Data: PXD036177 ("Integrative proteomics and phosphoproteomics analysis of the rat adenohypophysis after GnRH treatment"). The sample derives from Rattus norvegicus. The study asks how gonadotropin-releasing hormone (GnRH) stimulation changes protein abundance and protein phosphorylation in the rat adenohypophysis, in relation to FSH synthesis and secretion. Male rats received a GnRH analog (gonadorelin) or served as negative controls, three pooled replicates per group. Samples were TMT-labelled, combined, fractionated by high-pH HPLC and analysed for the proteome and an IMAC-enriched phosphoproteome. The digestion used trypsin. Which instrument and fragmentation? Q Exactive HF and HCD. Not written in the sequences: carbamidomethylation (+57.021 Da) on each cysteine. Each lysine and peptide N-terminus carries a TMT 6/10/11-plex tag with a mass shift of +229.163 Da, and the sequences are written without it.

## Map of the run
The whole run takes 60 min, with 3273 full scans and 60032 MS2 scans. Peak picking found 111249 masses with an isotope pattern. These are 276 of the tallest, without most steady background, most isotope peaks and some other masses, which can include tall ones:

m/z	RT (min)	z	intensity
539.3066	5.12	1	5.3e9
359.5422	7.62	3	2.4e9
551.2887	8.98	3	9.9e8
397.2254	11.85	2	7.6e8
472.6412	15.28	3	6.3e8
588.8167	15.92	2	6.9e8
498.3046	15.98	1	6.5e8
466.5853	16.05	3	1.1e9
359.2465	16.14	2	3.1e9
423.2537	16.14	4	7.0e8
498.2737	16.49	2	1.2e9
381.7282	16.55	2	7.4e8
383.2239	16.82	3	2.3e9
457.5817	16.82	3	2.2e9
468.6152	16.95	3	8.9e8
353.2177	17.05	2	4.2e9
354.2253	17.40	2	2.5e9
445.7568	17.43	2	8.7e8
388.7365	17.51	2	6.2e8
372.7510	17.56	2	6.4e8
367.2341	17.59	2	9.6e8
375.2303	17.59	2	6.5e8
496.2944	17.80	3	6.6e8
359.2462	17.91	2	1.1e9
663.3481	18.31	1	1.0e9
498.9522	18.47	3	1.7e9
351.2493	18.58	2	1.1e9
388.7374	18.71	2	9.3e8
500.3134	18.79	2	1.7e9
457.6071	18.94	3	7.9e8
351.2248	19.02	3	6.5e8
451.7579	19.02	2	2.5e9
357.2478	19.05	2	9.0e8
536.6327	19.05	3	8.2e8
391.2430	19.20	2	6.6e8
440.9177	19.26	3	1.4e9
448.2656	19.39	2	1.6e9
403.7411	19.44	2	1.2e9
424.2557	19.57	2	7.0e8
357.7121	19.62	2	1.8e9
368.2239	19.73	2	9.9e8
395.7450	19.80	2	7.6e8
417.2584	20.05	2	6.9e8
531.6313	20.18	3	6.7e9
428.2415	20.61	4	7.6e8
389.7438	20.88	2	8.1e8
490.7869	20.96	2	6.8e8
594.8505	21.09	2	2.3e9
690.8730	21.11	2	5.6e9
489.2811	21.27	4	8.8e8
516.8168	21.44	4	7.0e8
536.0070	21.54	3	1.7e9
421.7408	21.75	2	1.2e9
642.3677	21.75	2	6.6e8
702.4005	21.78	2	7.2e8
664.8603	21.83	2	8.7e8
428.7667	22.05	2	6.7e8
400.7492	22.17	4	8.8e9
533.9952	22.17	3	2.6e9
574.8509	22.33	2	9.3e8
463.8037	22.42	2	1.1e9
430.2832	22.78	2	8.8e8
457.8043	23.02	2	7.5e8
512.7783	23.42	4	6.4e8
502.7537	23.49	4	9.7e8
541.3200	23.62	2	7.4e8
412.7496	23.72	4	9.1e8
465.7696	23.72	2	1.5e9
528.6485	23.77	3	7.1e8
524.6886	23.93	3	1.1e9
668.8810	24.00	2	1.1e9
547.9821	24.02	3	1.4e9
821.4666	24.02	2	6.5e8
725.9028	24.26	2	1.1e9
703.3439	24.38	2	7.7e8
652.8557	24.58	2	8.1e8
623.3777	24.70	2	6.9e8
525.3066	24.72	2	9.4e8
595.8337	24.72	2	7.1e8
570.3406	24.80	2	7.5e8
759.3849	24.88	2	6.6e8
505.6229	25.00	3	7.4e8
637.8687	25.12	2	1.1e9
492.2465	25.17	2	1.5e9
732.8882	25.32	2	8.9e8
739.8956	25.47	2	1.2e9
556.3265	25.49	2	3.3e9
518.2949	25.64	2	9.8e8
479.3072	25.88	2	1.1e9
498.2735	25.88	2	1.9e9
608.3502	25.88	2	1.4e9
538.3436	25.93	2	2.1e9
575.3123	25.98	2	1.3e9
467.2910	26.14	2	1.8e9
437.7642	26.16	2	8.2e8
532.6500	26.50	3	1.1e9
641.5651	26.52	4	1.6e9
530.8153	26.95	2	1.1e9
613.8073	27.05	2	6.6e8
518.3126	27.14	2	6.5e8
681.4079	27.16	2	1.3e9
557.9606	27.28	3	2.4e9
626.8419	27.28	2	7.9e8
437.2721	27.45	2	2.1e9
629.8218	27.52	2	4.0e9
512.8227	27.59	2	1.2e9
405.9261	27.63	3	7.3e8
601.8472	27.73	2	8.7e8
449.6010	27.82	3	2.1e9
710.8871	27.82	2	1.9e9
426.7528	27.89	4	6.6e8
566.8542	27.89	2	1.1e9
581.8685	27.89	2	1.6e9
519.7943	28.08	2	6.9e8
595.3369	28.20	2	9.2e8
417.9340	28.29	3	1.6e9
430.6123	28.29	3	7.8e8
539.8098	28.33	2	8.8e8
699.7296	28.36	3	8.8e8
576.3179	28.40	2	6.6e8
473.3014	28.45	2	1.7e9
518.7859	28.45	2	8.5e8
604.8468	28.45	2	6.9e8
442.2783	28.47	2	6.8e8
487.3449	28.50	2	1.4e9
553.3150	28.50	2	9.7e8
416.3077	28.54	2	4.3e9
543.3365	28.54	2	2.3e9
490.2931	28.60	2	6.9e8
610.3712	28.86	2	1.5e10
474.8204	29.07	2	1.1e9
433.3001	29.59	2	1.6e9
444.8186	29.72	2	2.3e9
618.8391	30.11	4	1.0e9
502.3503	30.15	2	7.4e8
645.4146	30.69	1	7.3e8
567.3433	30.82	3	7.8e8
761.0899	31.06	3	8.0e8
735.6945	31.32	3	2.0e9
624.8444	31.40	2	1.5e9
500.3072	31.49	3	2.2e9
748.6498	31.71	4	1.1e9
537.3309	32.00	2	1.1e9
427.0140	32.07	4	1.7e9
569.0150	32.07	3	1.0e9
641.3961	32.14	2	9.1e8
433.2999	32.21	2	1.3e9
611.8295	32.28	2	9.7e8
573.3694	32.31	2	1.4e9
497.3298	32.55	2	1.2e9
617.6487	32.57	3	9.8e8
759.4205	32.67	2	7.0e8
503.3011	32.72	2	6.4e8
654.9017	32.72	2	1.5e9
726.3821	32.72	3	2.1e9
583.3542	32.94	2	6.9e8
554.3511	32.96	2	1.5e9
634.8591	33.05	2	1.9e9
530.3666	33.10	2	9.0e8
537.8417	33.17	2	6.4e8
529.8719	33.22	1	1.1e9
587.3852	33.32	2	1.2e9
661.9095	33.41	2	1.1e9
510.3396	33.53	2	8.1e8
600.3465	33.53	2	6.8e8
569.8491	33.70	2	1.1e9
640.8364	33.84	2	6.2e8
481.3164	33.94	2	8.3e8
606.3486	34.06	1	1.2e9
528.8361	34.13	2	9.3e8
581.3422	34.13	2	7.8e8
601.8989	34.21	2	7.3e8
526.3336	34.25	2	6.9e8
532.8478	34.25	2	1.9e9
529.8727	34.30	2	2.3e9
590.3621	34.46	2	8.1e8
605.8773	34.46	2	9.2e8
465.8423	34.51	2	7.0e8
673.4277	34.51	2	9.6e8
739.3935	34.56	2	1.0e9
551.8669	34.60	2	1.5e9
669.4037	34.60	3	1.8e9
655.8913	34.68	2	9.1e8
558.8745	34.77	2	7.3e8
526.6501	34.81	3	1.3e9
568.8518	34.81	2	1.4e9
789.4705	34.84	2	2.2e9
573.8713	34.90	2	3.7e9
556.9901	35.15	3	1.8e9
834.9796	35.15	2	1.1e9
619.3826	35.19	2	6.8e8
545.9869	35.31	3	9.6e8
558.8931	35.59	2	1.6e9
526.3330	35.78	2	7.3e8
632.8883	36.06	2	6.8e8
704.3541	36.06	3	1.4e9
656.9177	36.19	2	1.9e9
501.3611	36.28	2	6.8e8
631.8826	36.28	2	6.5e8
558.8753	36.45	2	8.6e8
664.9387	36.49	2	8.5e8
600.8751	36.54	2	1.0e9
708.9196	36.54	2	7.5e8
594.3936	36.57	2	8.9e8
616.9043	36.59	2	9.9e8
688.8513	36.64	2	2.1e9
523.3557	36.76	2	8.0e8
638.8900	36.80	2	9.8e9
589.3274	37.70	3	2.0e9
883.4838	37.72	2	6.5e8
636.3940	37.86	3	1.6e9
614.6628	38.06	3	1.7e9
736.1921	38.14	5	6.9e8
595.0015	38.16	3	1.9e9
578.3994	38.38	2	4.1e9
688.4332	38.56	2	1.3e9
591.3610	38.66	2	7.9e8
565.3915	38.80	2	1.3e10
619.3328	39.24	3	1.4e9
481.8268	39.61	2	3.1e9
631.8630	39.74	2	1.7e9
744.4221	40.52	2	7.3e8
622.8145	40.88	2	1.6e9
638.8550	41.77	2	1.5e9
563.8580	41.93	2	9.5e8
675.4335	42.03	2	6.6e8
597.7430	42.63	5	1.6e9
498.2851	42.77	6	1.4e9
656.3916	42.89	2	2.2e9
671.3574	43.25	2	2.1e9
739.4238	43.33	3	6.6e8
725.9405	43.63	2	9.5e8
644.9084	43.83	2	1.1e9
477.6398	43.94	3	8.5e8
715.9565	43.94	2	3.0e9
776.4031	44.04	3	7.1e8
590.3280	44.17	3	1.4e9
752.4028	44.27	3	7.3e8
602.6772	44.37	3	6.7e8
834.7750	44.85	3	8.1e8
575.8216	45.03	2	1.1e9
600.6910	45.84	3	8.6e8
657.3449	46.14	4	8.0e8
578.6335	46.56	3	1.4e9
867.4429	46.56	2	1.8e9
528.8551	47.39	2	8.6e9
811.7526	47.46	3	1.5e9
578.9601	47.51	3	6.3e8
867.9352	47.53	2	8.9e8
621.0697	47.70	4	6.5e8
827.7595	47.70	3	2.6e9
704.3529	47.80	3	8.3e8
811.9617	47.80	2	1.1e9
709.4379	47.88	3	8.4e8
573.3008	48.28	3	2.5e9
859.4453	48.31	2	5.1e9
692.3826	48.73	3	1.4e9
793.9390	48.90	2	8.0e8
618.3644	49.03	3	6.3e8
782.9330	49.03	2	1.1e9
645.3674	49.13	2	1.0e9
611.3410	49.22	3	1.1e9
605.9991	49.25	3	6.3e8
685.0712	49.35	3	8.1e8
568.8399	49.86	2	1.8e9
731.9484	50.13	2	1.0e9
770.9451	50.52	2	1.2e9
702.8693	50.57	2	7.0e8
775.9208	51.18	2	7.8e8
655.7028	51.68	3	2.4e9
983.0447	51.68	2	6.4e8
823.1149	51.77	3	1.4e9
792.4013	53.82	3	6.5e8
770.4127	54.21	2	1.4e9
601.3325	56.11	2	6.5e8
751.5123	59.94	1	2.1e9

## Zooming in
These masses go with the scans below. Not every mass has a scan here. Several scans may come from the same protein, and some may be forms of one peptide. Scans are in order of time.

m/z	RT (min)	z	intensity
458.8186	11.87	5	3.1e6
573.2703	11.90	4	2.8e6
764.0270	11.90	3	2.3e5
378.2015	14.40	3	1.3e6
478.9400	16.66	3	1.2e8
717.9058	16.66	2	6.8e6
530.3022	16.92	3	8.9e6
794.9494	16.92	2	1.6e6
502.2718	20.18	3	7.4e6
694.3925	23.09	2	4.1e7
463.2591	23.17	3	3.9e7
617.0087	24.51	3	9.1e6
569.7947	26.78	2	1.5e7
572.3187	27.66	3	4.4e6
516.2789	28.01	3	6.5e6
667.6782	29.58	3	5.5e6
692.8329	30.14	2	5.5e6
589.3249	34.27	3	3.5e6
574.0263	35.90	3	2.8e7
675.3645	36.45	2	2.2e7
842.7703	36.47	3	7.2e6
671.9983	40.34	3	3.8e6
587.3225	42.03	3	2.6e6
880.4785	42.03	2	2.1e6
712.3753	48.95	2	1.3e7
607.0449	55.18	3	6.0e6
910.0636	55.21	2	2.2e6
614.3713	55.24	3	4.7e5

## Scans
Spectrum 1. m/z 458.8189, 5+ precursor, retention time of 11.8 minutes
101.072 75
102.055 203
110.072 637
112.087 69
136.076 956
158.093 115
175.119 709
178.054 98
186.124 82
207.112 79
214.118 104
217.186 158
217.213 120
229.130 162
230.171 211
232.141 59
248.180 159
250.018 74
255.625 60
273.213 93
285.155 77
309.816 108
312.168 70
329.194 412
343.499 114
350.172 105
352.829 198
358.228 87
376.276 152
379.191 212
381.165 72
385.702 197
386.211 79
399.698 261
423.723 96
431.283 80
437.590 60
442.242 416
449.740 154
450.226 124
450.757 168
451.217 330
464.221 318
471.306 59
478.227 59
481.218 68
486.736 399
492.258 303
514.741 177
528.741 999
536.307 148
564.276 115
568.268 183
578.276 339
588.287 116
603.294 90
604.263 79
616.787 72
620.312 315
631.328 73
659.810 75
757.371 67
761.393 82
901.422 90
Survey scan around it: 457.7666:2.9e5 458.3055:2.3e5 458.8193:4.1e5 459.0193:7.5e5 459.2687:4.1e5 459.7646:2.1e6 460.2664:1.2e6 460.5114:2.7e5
Plausible peptides:
- RDCHEEVYAGSHQYPGR: 99%
Annotation:
m/z 101.072: Imm-Q
m/z 102.055: Imm-E
m/z 110.072: Imm-H
m/z 112.087: Imm-R-NH3
m/z 136.076: Imm-Y
m/z 158.093: y1-NH3
m/z 175.119: y1
m/z 230.171: cleaved tag
m/z 232.141: y2
m/z 309.816: b5³⁺
m/z 312.168: y3-NH3
m/z 329.194: y3
m/z 352.829: b6³⁺
m/z 379.191: y6²⁺
m/z 399.698: b4²⁺
m/z 451.217: y8²⁺
m/z 464.221: b5²⁺
m/z 478.227: y9-NH3²⁺
m/z 486.736: y9²⁺
m/z 492.258: y4
m/z 528.741: b6²⁺
m/z 568.268: y10²⁺
m/z 578.276: b7²⁺
m/z 603.294: y5-NH3
m/z 620.312: y5
m/z 659.810: b8²⁺
m/z 757.371: y6
m/z 901.422: y8

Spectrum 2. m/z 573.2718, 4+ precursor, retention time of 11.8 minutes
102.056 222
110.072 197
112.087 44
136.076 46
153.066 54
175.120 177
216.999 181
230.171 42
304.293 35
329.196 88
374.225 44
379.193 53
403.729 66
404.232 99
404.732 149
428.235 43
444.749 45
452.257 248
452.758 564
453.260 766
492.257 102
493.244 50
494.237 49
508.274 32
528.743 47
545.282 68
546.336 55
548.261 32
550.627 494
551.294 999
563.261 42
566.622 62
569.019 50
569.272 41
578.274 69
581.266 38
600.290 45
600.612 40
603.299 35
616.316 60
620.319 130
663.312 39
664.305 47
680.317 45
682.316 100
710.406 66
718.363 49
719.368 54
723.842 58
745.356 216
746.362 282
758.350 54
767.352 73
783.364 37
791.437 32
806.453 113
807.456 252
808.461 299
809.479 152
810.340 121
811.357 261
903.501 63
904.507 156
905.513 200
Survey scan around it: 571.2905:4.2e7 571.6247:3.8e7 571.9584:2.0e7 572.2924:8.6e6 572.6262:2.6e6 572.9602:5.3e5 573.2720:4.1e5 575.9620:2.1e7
The same neutral mass as scan 1, at another charge and at about the same time. The peaks in common include scan 1's b6²⁺, b7²⁺, y1, y3, y4, y5 and y6²⁺.
Plausible peptides:
- RDCHEEVYAGSHQYPGR: 99%
Annotation:
m/z 102.056: Imm-E
m/z 110.072: Imm-H
m/z 112.087: Imm-R-NH3
m/z 136.076: Imm-Y
m/z 175.120: y1
m/z 230.171: cleaved tag
m/z 329.196: y3
m/z 379.193: y6²⁺
m/z 492.257: y4
m/z 528.743: b6²⁺
m/z 569.019: prec-NH3⁴⁺
m/z 569.272: b7-H2O²⁺
m/z 578.274: b7²⁺
m/z 603.299: y5-NH3
m/z 620.319: y5
m/z 682.316: y12²⁺
m/z 723.842: b10²⁺
m/z 758.350: b11-H2O²⁺
m/z 767.352: b11²⁺

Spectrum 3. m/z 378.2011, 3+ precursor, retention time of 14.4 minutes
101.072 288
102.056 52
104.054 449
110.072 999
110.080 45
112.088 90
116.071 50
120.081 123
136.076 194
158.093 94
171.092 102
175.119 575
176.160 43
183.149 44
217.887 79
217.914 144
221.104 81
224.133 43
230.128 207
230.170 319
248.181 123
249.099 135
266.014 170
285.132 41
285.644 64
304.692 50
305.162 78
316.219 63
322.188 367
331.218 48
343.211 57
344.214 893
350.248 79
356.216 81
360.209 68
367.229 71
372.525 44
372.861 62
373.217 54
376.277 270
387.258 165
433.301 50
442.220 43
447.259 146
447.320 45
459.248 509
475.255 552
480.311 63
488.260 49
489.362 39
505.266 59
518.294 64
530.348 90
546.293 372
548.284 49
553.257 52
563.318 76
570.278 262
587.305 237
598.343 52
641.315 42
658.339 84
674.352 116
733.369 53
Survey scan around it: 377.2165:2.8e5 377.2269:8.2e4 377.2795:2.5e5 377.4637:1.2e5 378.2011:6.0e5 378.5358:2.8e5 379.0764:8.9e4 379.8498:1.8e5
Plausible peptides:
- NMAQHFR: 99%
Annotation:
m/z 101.072: Imm-Q
m/z 104.054: Imm-M
m/z 110.072: Imm-H
m/z 112.088: Imm-R-NH3
m/z 120.081: Imm-F
m/z 158.093: y1-NH3
m/z 175.119: y1
m/z 230.128: y3²⁺
m/z 230.170: cleaved tag
m/z 285.644: y4-NH3²⁺
m/z 305.162: y2-NH3
m/z 316.219: a1
m/z 322.188: y2
m/z 344.214: b1
m/z 372.525: prec-NH3³⁺
m/z 442.220: y3-NH3
m/z 447.259: a2
m/z 459.248: y3
m/z 475.255: b2
m/z 518.294: a3
m/z 546.293: b3
m/z 570.278: y4-NH3
m/z 587.305: y4
m/z 641.315: y5-NH3
m/z 658.339: y5
m/z 674.352: b4

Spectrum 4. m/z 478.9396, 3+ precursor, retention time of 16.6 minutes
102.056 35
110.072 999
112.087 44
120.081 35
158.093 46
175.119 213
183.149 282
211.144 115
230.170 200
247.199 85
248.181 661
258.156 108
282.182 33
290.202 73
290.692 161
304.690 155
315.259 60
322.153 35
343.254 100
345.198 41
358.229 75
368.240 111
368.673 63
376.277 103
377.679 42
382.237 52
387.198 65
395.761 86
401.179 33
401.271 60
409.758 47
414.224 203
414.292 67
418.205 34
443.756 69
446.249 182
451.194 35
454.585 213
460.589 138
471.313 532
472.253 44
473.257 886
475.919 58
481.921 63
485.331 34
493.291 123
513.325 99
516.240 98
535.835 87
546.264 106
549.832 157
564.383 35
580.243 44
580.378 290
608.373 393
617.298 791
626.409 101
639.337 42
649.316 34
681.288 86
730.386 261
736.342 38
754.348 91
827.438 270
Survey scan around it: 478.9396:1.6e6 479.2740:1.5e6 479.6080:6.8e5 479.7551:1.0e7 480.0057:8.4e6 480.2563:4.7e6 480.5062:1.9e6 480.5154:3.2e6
Plausible peptides:
- IAGHPLAQNER: 99%
Annotation:
m/z 102.056: Imm-E
m/z 110.072: Imm-H
m/z 112.087: Imm-R-NH3
m/z 158.093: y1-NH3
m/z 175.119: y1
m/z 183.149: internal PL-CO
m/z 211.144: internal PL
m/z 230.170: cleaved tag
m/z 282.182: internal PLA
m/z 304.690: b4²⁺
m/z 315.259: a1
m/z 343.254: b1
m/z 401.179: y3-NH3
m/z 409.758: b6²⁺
m/z 414.224: y7²⁺
m/z 414.292: b2
m/z 418.205: y3
m/z 471.313: b3
m/z 546.264: y4
m/z 580.378: a4
m/z 608.373: b4
m/z 617.298: y5
m/z 730.386: y6
m/z 827.438: y7

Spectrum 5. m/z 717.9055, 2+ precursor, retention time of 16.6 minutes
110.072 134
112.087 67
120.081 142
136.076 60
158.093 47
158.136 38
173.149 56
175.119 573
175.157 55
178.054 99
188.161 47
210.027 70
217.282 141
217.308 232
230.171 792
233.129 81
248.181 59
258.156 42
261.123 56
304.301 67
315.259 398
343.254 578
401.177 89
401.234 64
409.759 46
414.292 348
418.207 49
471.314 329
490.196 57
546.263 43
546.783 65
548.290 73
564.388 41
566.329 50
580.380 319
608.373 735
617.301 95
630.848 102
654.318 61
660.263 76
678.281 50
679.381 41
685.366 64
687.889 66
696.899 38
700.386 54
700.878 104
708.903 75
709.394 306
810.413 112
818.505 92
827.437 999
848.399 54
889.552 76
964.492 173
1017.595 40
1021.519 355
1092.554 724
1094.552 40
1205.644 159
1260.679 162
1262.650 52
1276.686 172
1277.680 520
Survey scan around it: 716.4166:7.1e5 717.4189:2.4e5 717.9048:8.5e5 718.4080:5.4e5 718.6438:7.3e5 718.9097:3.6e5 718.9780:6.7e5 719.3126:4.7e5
Same neutral mass as scan 4, in a different charge state and at about the same time. The peaks in common include scan 4's b3, b4, b6²⁺, y1, y3, y4, y5 and y7.
Plausible peptides:
- IAGHPLAQNER: 99%
Annotation:
m/z 110.072: Imm-H
m/z 112.087: Imm-R-NH3
m/z 158.093: y1-NH3
m/z 175.119: y1
m/z 230.171: cleaved tag
m/z 315.259: a1
m/z 343.254: b1
m/z 401.177: y3-NH3
m/z 409.759: b6²⁺
m/z 414.292: b2
m/z 418.207: y3
m/z 471.314: b3
m/z 546.263: y4
m/z 546.783: y10²⁺
m/z 566.329: b9²⁺
m/z 580.380: a4
m/z 608.373: b4
m/z 617.301: y5
m/z 630.848: b10²⁺
m/z 708.903: prec-H2O²⁺
m/z 709.394: prec-NH3²⁺
m/z 810.413: y7-NH3
m/z 818.505: b6
m/z 827.437: y7
m/z 889.552: b7
m/z 964.492: y8
m/z 1017.595: b8
m/z 1021.519: y9
m/z 1092.554: y10
m/z 1260.679: b10

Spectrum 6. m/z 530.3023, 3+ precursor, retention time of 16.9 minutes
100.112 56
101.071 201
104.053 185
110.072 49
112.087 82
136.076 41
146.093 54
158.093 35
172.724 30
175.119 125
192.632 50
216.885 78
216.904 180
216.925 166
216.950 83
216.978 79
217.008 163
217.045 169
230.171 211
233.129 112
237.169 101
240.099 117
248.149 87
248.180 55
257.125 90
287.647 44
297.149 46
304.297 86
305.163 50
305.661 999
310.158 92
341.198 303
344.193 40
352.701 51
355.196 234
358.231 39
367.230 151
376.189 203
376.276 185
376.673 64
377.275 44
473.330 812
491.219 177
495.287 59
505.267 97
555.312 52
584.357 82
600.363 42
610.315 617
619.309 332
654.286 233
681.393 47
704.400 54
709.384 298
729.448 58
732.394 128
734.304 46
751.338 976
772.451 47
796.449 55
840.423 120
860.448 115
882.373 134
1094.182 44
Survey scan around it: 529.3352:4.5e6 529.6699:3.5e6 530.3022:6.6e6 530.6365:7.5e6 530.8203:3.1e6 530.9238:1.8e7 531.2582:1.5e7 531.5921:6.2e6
Plausible peptides:
- QM[Oxidation]NLQQQPK: 99%
Annotation:
m/z 101.071: Imm-Q
m/z 104.053: Imm-M
m/z 230.171: cleaved tag
m/z 237.169: y2²⁺
m/z 358.231: b1
m/z 376.276: y1
m/z 473.330: y2
m/z 505.267: b2
m/z 555.312: b3-CH4SO
m/z 584.357: y3-NH3
m/z 619.309: b3
m/z 704.400: a4
m/z 729.448: y4
m/z 732.394: b4
m/z 796.449: b5-CH4SO
m/z 860.448: b5

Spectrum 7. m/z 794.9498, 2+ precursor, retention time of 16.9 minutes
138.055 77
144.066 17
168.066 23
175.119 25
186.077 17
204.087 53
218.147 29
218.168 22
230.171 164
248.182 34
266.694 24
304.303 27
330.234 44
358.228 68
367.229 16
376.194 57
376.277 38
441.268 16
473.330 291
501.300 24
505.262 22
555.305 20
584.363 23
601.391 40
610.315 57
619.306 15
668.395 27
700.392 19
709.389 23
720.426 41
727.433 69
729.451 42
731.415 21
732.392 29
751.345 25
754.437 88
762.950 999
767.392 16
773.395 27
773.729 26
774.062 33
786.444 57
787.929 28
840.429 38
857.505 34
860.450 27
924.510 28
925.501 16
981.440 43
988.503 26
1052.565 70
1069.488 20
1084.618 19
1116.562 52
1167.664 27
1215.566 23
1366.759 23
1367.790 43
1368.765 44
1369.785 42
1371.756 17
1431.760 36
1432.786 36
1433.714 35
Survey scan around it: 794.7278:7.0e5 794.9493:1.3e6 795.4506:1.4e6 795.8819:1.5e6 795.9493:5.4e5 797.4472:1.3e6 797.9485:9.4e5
Same neutral mass as scan 6, in a different charge state and at about the same time. The peaks in common include scan 6's b1, b2, b3, b4, b5, y1, y2 and y4.
Plausible peptides:
- QM[Oxidation]NLQQQPK: 99%
Annotation:
m/z 230.171: cleaved tag
m/z 330.234: a1
m/z 358.228: b1
m/z 376.277: y1
m/z 441.268: b2-CH4SO
m/z 473.330: y2
m/z 505.262: b2
m/z 584.363: y3-NH3
m/z 601.391: y3
m/z 619.306: b3
m/z 668.395: b4-CH4SO
m/z 729.451: y4
m/z 732.392: b4
m/z 762.950: prec-CH4SO²⁺
m/z 786.444: prec-NH3²⁺
m/z 857.505: y5
m/z 860.450: b5
m/z 924.510: b6-CH4SO
m/z 988.503: b6
m/z 1052.565: b7-CH4SO
m/z 1084.618: y7
m/z 1116.562: b7
m/z 1167.664: y8-CH4SO

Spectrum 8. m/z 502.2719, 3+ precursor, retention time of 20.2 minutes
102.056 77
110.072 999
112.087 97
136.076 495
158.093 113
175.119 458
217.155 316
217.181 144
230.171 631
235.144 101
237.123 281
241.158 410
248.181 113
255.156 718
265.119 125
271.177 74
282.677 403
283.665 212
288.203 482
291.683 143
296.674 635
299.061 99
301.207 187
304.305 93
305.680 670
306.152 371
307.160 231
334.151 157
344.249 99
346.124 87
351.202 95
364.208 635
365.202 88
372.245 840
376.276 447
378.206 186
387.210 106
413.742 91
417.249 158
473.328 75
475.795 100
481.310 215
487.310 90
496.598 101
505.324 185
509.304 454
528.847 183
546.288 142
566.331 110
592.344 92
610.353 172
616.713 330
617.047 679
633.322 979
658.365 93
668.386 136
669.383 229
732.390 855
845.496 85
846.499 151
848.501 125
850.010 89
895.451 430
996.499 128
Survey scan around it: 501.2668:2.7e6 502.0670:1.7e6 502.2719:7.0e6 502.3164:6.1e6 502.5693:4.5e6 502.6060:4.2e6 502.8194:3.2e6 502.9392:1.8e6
Plausible peptides:
- AAHTYVSEELR: 99%
Annotation:
m/z 102.056: Imm-E
m/z 110.072: Imm-H
m/z 112.087: Imm-R-NH3
m/z 136.076: Imm-Y
m/z 158.093: y1-NH3
m/z 175.119: y1
m/z 230.171: cleaved tag
m/z 237.123: internal TY-CO
m/z 255.156: b3²⁺
m/z 265.119: internal TY
m/z 271.177: y2-NH3
m/z 288.203: y2
m/z 296.674: b4-H2O²⁺
m/z 301.207: b1
m/z 305.680: b4²⁺
m/z 344.249: a2
m/z 346.124: internal SEE
m/z 372.245: b2
m/z 378.206: b5-H2O²⁺
m/z 387.210: b5²⁺
m/z 417.249: y3
m/z 481.310: a3
m/z 496.598: prec-NH3³⁺
m/z 509.304: b3
m/z 546.288: y4
m/z 592.344: b4-H2O
m/z 610.353: b4
m/z 633.322: y5
m/z 732.390: y6
m/z 895.451: y7
m/z 996.499: y8

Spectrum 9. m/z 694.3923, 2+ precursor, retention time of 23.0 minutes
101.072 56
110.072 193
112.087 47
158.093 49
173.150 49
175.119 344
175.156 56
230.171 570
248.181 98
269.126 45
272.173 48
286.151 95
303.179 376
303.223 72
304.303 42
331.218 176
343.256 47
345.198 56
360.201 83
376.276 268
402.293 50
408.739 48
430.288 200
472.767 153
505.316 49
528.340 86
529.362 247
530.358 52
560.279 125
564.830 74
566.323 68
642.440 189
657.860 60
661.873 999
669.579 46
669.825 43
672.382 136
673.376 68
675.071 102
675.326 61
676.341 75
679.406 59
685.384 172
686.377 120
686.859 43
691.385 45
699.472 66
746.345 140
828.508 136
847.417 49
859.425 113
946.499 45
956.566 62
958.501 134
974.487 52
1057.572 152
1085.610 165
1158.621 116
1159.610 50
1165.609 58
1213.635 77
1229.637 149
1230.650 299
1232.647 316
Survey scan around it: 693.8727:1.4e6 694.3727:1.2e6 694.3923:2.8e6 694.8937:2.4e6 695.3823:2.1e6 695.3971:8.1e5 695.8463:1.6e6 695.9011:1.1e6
Plausible peptides:
- TVVIGEQEQR: 99%
Annotation:
m/z 101.072: Imm-Q
m/z 112.087: Imm-R-NH3
m/z 158.093: y1-NH3
m/z 175.119: y1
m/z 230.171: cleaved tag
m/z 286.151: y2-NH3
m/z 303.179: y2
m/z 303.223: a1
m/z 331.218: b1
m/z 402.293: a2
m/z 430.288: b2
m/z 529.362: b3
m/z 560.279: y4
m/z 642.440: b4
m/z 685.384: prec-H2O²⁺
m/z 699.472: b5
m/z 746.345: y6
m/z 828.508: b6
m/z 859.425: y7
m/z 956.566: b7
m/z 958.501: y8
m/z 1057.572: y9
m/z 1085.610: b8

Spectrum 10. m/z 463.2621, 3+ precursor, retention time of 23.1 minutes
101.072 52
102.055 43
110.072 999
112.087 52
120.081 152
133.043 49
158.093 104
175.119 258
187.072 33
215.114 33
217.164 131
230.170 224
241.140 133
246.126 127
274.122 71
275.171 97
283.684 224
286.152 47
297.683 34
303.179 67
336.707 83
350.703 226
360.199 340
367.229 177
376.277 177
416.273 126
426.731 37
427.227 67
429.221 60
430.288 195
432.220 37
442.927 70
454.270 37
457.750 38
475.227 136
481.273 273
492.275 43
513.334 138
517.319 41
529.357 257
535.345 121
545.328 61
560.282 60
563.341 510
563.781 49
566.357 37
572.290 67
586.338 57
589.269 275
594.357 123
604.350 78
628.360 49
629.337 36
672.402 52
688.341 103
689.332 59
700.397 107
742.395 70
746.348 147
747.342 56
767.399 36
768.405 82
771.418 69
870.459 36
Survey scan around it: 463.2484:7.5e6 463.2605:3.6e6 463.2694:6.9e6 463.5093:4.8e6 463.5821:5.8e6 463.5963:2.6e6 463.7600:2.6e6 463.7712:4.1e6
The same neutral mass as scan 9, at another charge and at about the same time. Recurring here: scan 9's b2, b3, y1, y2, y4 and y6.
Plausible peptides:
- TVVIGEQEQR: 99%
Annotation:
m/z 101.072: Imm-Q
m/z 102.055: Imm-E
m/z 112.087: Imm-R-NH3
m/z 158.093: y1-NH3
m/z 175.119: y1
m/z 230.170: cleaved tag
m/z 286.152: y2-NH3
m/z 303.179: y2
m/z 430.288: b2
m/z 432.220: y3
m/z 529.357: b3
m/z 560.282: y4
m/z 689.332: y5
m/z 746.348: y6

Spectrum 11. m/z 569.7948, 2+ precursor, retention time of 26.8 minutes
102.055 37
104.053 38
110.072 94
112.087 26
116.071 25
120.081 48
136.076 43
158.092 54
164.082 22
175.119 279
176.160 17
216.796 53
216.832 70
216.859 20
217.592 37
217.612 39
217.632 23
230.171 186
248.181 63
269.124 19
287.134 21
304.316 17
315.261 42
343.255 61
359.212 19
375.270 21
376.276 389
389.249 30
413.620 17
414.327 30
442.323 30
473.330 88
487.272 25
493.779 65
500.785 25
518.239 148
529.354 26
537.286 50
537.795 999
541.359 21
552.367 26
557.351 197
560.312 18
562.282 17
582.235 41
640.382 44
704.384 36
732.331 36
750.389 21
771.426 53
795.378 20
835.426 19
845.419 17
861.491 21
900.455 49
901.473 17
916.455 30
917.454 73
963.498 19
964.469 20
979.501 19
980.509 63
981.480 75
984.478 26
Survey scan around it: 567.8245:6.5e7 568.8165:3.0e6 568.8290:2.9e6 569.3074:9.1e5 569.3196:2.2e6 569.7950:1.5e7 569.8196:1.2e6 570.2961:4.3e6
Plausible peptides:
- LVDM[Oxidation]MER: 95%
Annotation:
m/z 102.055: Imm-E
m/z 104.053: Imm-M
m/z 112.087: Imm-R-NH3
m/z 158.092: y1-NH3
m/z 175.119: y1
m/z 230.171: cleaved tag
m/z 287.134: y2-NH3
m/z 315.261: a1
m/z 343.255: b1
m/z 414.327: a2
m/z 442.323: b2
m/z 518.239: y4-CH4SO
m/z 529.354: a3
m/z 537.795: prec-CH4SO²⁺
m/z 557.351: b3
m/z 582.235: y4
m/z 704.384: b4
m/z 732.331: y6-CH4SO
m/z 771.426: b5-CH4SO
m/z 835.426: b5
m/z 964.469: b6

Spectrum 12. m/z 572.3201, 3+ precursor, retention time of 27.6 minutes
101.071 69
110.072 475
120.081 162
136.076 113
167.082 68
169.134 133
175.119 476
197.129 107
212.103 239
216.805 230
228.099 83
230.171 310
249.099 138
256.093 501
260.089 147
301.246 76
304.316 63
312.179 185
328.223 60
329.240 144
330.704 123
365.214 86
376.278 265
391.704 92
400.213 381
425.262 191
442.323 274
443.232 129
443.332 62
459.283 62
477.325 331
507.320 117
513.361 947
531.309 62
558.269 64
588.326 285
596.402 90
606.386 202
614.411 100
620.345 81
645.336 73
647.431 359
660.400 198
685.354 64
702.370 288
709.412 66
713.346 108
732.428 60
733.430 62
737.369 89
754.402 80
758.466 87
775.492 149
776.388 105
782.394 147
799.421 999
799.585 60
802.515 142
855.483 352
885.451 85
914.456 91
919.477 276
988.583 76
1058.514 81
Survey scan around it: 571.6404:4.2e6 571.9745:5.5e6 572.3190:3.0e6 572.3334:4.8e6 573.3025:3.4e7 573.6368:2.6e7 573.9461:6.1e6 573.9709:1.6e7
Plausible peptides:
- LEGCSHPVVMK: 90%
Annotation:
m/z 110.072: Imm-H
m/z 230.171: cleaved tag
m/z 376.278: y1
m/z 507.320: y2
m/z 606.386: y3
m/z 776.388: b5
m/z 802.515: y5
Apparently also in the isolation window: VLAM[Oxidation]SGDPNYLHR (3+), giving y1 175.119, y2 312.179, b3 513.361, b4 660.400, y5 702.370, y7 914.456, b7 919.477, y9 1058.514

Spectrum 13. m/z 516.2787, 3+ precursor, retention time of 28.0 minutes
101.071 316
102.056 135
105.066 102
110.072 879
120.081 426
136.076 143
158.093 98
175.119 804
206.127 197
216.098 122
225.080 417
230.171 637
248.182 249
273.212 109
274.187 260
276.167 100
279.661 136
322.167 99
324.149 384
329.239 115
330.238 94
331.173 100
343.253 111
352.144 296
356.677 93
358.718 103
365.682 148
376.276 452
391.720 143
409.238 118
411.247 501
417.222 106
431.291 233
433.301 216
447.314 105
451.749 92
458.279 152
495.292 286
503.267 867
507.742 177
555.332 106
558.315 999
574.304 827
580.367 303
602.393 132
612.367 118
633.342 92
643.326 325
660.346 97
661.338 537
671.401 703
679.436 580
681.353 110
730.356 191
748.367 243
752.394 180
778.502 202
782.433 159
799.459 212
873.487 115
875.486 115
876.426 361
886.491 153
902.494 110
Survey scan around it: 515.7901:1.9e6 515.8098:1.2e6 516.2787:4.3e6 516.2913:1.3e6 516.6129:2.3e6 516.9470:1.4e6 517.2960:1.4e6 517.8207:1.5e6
Plausible peptides:
- ASDASSQLFHVR: 99%
Annotation:
m/z 101.071: Imm-Q
m/z 110.072: Imm-H
m/z 120.081: Imm-F
m/z 158.093: y1-NH3
m/z 175.119: y1
m/z 206.127: y3²⁺
m/z 216.098: internal SQ
m/z 230.171: cleaved tag
m/z 273.212: a1
m/z 274.187: y2
m/z 279.661: y4²⁺
m/z 391.720: y6-NH3²⁺
m/z 411.247: y3
m/z 503.267: b3
m/z 558.315: y4
m/z 574.304: b4
m/z 633.342: a5
m/z 643.326: b5-H2O
m/z 661.338: b5
m/z 671.401: y5
m/z 730.356: b6-H2O
m/z 748.367: b6
m/z 782.433: y6-NH3
m/z 799.459: y6
m/z 876.426: b7
m/z 886.491: y7

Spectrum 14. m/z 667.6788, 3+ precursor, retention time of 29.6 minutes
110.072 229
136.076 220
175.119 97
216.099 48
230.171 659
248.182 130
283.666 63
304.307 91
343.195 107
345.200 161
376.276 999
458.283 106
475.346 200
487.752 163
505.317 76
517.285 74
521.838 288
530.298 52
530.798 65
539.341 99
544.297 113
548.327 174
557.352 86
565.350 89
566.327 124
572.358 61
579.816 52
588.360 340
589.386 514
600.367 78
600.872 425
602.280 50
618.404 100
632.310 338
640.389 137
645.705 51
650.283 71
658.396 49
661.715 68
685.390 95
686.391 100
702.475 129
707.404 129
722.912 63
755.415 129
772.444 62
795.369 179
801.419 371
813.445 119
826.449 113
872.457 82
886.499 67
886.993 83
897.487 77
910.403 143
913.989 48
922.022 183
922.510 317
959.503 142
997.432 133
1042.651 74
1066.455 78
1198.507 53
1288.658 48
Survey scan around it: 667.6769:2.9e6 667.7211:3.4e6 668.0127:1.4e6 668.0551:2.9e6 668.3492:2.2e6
Plausible peptides:
- SAEDYN[Deamidated]SSNTLNVK: 99%
Annotation:
m/z 136.076: Imm-Y
m/z 230.171: cleaved tag
m/z 376.276: y1
m/z 475.346: y2
m/z 517.285: b3
m/z 572.358: y3-NH3
m/z 589.386: y3
m/z 632.310: b4
m/z 702.475: y4
m/z 795.369: b5
m/z 910.403: b6
m/z 997.432: b7
m/z 1066.455: b8-H2O
m/z 1198.507: b9

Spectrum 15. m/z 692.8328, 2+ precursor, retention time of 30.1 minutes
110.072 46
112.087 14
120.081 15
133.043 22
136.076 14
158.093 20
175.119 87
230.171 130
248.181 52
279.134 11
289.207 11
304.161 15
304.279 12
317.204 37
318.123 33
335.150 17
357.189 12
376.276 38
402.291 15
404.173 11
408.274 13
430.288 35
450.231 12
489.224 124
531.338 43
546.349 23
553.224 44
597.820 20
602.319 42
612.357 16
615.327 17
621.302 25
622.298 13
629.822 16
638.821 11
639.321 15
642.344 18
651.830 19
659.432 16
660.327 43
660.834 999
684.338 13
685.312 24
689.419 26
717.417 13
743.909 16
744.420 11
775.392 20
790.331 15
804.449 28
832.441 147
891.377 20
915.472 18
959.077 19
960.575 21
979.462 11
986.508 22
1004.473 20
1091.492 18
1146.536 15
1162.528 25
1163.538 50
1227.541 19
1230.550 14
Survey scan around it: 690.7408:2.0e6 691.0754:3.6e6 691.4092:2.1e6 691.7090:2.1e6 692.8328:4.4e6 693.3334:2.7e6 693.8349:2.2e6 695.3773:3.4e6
Plausible peptides:
- SLTWDM[Oxidation]ACR: 99%
Annotation:
m/z 112.087: Imm-R-NH3
m/z 133.043: Imm-C(cam)
m/z 158.093: y1-NH3
m/z 175.119: y1
m/z 230.171: cleaved tag
m/z 289.207: a1
m/z 317.204: b1
m/z 318.123: y2-NH3
m/z 335.150: y2
m/z 402.291: a2
m/z 430.288: b2
m/z 489.224: y4-CH4SO
m/z 531.338: b3
m/z 553.224: y4
m/z 660.834: prec-CH4SO²⁺
m/z 689.419: a4
m/z 717.417: b4
m/z 790.331: y6-CH4SO
m/z 804.449: a5
m/z 832.441: b5
m/z 891.377: y7-CH4SO

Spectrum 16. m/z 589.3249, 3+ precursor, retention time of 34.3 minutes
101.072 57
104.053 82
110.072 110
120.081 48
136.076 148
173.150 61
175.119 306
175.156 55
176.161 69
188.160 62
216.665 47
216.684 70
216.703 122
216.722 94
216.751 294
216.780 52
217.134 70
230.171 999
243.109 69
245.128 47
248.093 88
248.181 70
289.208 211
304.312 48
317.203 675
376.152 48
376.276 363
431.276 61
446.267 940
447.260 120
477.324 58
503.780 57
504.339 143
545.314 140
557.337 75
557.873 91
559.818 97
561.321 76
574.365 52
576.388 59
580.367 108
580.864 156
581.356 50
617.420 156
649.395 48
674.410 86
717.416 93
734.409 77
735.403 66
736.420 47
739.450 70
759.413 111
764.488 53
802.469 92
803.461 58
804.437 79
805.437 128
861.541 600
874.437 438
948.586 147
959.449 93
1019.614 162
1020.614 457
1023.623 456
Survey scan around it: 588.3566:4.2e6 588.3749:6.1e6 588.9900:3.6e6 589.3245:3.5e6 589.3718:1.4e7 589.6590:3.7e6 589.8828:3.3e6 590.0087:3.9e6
Plausible peptides:
- SVEVDDPFKDR at M+1: 98%
Annotation:
m/z 120.081: Imm-F
m/z 175.119: y1
m/z 230.171: cleaved tag
m/z 289.208: a1
m/z 317.203: b1
m/z 446.267: y5²⁺
m/z 503.780: y6²⁺
m/z 545.314: b3
m/z 717.416: internal DPFK
m/z 759.413: b5
m/z 874.437: b6

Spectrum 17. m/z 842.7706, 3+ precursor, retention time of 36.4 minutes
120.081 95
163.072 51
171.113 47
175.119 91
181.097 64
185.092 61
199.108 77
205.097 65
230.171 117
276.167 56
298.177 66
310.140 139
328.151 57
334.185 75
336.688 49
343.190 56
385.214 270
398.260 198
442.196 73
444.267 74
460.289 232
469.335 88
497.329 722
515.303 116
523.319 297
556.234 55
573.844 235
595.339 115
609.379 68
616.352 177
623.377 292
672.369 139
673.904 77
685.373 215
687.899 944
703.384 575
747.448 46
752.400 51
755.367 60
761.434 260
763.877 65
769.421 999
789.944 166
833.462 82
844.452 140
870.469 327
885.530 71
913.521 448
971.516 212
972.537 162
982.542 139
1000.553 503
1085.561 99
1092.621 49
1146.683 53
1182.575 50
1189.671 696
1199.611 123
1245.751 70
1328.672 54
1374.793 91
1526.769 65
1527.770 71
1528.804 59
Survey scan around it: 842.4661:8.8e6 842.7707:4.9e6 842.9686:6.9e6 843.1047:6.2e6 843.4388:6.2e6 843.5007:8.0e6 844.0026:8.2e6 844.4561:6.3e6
Plausible peptides:
- DVATSPISPTENNTTPPDALTR: 99%
Annotation:
m/z 171.113: internal VA
m/z 175.119: y1
m/z 181.097: internal PT-H2O
m/z 185.092: internal SP
m/z 199.108: internal PT
m/z 230.171: cleaved tag
m/z 276.167: y2
m/z 298.177: internal SPI
m/z 328.151: internal PTE
m/z 336.688: y6²⁺
m/z 385.214: y7²⁺
m/z 442.196: internal PTEN
m/z 444.267: b2
m/z 460.289: y4
m/z 515.303: b3
m/z 556.234: internal PTENN
m/z 616.352: b4
m/z 672.369: y6
m/z 685.373: b5-H2O
m/z 703.384: b5
m/z 752.400: y7-NH3
m/z 755.367: y14-NH3²⁺
m/z 763.877: y14²⁺
m/z 769.421: y7
m/z 870.469: y8
m/z 885.530: a7
m/z 913.521: b7
m/z 971.516: y9
m/z 982.542: b8-H2O
m/z 1000.553: b8
m/z 1085.561: y10
m/z 1182.575: y11-NH3
m/z 1199.611: y11
Apparently also in the isolation window: KITEDTVEFGS (2+), giving y2 163.072, y3 310.140, b6 1146.683, b7 1245.751, b8 1374.793

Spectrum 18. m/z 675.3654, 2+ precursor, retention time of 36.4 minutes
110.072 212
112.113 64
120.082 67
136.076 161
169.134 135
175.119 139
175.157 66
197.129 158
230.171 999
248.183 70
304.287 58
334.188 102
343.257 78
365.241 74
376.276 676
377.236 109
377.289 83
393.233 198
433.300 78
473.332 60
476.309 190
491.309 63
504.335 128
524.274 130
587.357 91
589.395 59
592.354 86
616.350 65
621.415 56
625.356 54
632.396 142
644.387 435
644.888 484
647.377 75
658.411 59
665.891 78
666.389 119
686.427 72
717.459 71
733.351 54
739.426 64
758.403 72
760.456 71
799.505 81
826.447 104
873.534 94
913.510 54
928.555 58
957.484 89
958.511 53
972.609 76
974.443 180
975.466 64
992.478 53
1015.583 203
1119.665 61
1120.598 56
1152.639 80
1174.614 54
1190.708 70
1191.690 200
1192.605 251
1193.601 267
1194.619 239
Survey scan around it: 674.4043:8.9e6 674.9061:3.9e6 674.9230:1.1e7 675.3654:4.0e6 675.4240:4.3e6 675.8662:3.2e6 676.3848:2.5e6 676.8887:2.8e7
Plausible peptides:
- YMSFTDK: 99%
Annotation:
m/z 120.082: Imm-F
m/z 136.076: Imm-Y
m/z 230.171: cleaved tag
m/z 365.241: a1
m/z 376.276: y1
m/z 393.233: b1
m/z 491.309: y2
m/z 524.274: b2
m/z 592.354: y3
m/z 739.426: y4
m/z 826.447: y5
m/z 957.484: y6
m/z 974.443: b6

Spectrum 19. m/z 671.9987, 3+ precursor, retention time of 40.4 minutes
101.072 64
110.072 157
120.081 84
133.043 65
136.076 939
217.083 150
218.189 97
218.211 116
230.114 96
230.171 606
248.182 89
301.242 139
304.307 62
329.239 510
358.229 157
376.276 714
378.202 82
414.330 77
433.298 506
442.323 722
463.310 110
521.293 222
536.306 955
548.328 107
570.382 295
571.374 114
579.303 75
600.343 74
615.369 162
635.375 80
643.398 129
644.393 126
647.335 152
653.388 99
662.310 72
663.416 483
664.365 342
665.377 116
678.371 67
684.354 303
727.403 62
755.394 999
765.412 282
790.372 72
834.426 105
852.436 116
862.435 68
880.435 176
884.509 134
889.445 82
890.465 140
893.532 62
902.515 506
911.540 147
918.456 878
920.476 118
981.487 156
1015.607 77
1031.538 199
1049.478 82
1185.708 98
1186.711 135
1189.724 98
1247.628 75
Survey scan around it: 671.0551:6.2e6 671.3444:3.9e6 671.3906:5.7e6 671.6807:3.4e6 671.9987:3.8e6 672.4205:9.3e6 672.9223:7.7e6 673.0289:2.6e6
Plausible peptides:
- DFSVSSICVQEETGAR: 90%
Annotation:
m/z 101.072: Imm-Q
m/z 120.081: Imm-F
m/z 133.043: Imm-C(cam)
m/z 230.171: cleaved tag
m/z 579.303: b3
m/z 662.310: y6
m/z 678.371: b4
m/z 790.372: y7
m/z 834.426: b6-H2O
m/z 852.436: b6
m/z 889.445: y8
m/z 1049.478: y9

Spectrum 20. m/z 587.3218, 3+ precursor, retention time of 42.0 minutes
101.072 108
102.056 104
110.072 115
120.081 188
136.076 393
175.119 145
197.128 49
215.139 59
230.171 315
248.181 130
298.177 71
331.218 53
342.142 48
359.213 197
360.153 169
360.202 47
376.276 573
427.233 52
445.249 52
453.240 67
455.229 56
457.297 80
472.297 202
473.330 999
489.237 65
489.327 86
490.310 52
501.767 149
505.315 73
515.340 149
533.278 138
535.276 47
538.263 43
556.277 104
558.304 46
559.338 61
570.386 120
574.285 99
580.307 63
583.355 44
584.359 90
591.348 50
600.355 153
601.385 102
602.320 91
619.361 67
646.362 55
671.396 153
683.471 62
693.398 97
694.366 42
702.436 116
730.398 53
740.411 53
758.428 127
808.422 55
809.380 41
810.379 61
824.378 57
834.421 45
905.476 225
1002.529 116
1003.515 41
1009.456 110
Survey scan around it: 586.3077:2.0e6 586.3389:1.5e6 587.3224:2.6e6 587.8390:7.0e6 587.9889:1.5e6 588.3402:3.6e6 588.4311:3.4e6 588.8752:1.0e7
Plausible peptides:
- ELQASPPDLYIER: 99%
Annotation:
m/z 101.072: Imm-Q
m/z 102.056: Imm-E
m/z 136.076: Imm-Y
m/z 175.119: y1
m/z 230.171: cleaved tag
m/z 331.218: a1
m/z 359.213: b1
m/z 453.240: y7²⁺
m/z 472.297: b2
m/z 489.237: internal PDLY
m/z 501.767: y8²⁺
m/z 580.307: y4
m/z 600.355: b3
m/z 602.320: internal PDLYI
m/z 671.396: b4
m/z 693.398: y5
m/z 740.411: b5-H2O
m/z 758.428: b5
m/z 808.422: y6
m/z 905.476: y7
m/z 1002.529: y8

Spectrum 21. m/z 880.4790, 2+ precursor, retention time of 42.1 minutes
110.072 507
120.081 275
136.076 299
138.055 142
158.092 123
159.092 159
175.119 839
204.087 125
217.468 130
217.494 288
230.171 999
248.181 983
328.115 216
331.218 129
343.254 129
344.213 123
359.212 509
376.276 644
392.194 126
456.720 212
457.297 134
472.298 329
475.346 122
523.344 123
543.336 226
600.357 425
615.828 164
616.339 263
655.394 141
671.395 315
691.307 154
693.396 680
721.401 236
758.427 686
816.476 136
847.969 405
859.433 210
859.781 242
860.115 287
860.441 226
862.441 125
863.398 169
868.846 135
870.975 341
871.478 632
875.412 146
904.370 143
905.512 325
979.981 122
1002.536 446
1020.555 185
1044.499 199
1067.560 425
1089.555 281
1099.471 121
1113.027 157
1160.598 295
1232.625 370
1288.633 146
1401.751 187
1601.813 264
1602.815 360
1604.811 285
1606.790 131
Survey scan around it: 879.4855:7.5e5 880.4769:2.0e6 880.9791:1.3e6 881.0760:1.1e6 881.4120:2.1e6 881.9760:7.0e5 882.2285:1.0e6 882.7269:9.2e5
The same neutral mass as scan 20, at another charge and at about the same time. Shared peaks include that scan's b1, b2, b3, b4, b5, y1, y5 and y8.
Plausible peptides:
- ELQASPPDLYIER: 99%
Annotation:
m/z 136.076: Imm-Y
m/z 158.092: y1-NH3
m/z 175.119: y1
m/z 230.171: cleaved tag
m/z 331.218: a1
m/z 359.212: b1
m/z 472.298: b2
m/z 600.357: b3
m/z 671.395: b4
m/z 693.396: y5
m/z 758.427: b5
m/z 871.478: prec-H2O²⁺
m/z 1002.536: y8
m/z 1067.560: b8
m/z 1089.555: y9
m/z 1160.598: y10
m/z 1401.751: y12

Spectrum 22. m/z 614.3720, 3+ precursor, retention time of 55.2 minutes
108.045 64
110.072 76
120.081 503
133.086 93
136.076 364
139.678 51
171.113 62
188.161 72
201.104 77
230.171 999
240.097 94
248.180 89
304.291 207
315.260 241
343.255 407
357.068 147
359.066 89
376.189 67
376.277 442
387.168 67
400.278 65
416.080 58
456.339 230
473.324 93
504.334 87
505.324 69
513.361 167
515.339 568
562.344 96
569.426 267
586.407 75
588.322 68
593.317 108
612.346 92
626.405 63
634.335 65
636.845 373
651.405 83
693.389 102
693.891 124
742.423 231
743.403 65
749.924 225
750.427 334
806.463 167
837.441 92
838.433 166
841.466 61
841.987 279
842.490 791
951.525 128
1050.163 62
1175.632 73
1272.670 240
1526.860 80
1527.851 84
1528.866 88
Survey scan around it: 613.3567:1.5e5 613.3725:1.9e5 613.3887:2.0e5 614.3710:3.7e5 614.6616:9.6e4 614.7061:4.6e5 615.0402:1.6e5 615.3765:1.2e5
Plausible peptides: no peptide assigned

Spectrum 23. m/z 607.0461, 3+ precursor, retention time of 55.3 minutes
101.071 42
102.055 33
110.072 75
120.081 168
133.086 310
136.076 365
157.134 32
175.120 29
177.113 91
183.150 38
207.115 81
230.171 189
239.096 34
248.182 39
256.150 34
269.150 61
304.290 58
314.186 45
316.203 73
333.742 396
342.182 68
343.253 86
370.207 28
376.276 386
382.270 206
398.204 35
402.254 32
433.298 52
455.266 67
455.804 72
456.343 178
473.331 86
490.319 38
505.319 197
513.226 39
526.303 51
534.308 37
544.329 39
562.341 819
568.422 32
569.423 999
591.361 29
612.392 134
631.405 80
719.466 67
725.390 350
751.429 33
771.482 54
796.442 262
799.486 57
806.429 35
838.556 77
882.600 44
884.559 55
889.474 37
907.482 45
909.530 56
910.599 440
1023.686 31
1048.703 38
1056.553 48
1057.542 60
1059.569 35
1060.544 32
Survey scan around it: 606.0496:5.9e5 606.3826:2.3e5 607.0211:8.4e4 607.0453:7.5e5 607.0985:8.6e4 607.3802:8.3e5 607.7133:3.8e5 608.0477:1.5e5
Plausible peptides:
- IIIPPFLAYGEK: 99%
Annotation:
m/z 102.055: Imm-E
m/z 120.081: Imm-F
m/z 136.076: Imm-Y
m/z 230.171: cleaved tag
m/z 342.182: internal PPF
m/z 343.253: b1
m/z 376.276: y1
m/z 455.266: y6²⁺
m/z 456.343: b2
m/z 505.319: y2
m/z 526.303: internal PPFLA
m/z 544.329: y3-H2O
m/z 562.341: y3
m/z 569.423: b3
m/z 796.442: y5
m/z 882.600: a6
m/z 909.530: y6
m/z 910.599: b6
m/z 1023.686: b7

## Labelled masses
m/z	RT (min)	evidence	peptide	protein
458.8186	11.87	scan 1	RDCHEEVYAGSHQYPGR	Acbd3
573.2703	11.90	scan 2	RDCHEEVYAGSHQYPGR	Acbd3
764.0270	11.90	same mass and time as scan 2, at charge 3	RDCHEEVYAGSHQYPGR	Acbd3
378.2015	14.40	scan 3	NMAQHFR	Plcg1
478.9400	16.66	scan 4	IAGHPLAQNER	RCG36369, isoform CRA_b (A6IQ98)
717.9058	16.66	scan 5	IAGHPLAQNER	RCG36369, isoform CRA_b (A6IQ98)
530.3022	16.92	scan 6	QM[Oxidation]NLQQQPK	Pak1 (or a close relative)
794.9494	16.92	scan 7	QM[Oxidation]NLQQQPK	Pak1 (or a close relative)
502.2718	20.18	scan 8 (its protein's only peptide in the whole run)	AAHTYVSEELR	Accs (rests on one peptide)
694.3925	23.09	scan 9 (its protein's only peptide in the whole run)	TVVIGEQEQR	Prune2 (rests on one peptide)
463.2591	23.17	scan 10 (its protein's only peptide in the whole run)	TVVIGEQEQR	Prune2 (rests on one peptide)
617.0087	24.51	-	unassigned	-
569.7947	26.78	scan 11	LVDM[Oxidation]MER	Ddx3x
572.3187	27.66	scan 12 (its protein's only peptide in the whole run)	LEGCSHPVVMK	Ctdp1 (rests on one peptide)
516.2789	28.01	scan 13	ASDASSQLFHVR	Plcg1
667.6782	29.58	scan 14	SAEDYN[Deamidated]SSNTLNVK	Pak1
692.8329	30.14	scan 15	SLTWDM[Oxidation]ACR	Tufm
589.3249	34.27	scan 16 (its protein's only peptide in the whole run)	SVEVDDPFKDR at M+1	Smoc1 (rests on one peptide)
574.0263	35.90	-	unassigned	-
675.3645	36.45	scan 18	YMSFTDK	Pak1
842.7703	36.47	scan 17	DVATSPISPTENNTTPPDALTR	Pak1
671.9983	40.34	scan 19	DFSVSSICVQEETGAR	Clec14a
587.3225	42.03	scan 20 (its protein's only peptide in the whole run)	ELQASPPDLYIER	Cacul1 (rests on one peptide)
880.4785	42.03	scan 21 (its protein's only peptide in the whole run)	ELQASPPDLYIER	Cacul1 (rests on one peptide)
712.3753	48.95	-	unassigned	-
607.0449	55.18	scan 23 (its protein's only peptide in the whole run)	IIIPPFLAYGEK	Fkbp10 (rests on one peptide)
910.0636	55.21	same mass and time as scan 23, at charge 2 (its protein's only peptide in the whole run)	IIIPPFLAYGEK	Fkbp10 (rests on one peptide)
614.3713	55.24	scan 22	unassigned	-

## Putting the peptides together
- Scans 3 and 13: 2 peptides of 1-phosphatidylinositol 4,5-bisphosphate phosphodiesterase gamma (Plcg1, A0A8I6ACY2). These scans cover residues 430-436 and 1238-1249 of its 1296 residues.
- Scans 6, 7, 14, 17 and 18: 4 peptides of Serine/threonine-protein kinase PAK 1 (Pak1, P35465). These scans cover residues 142-162, 215-236 and 299-307 of its 544 residues. 1 of the peptides could also come from a close relative.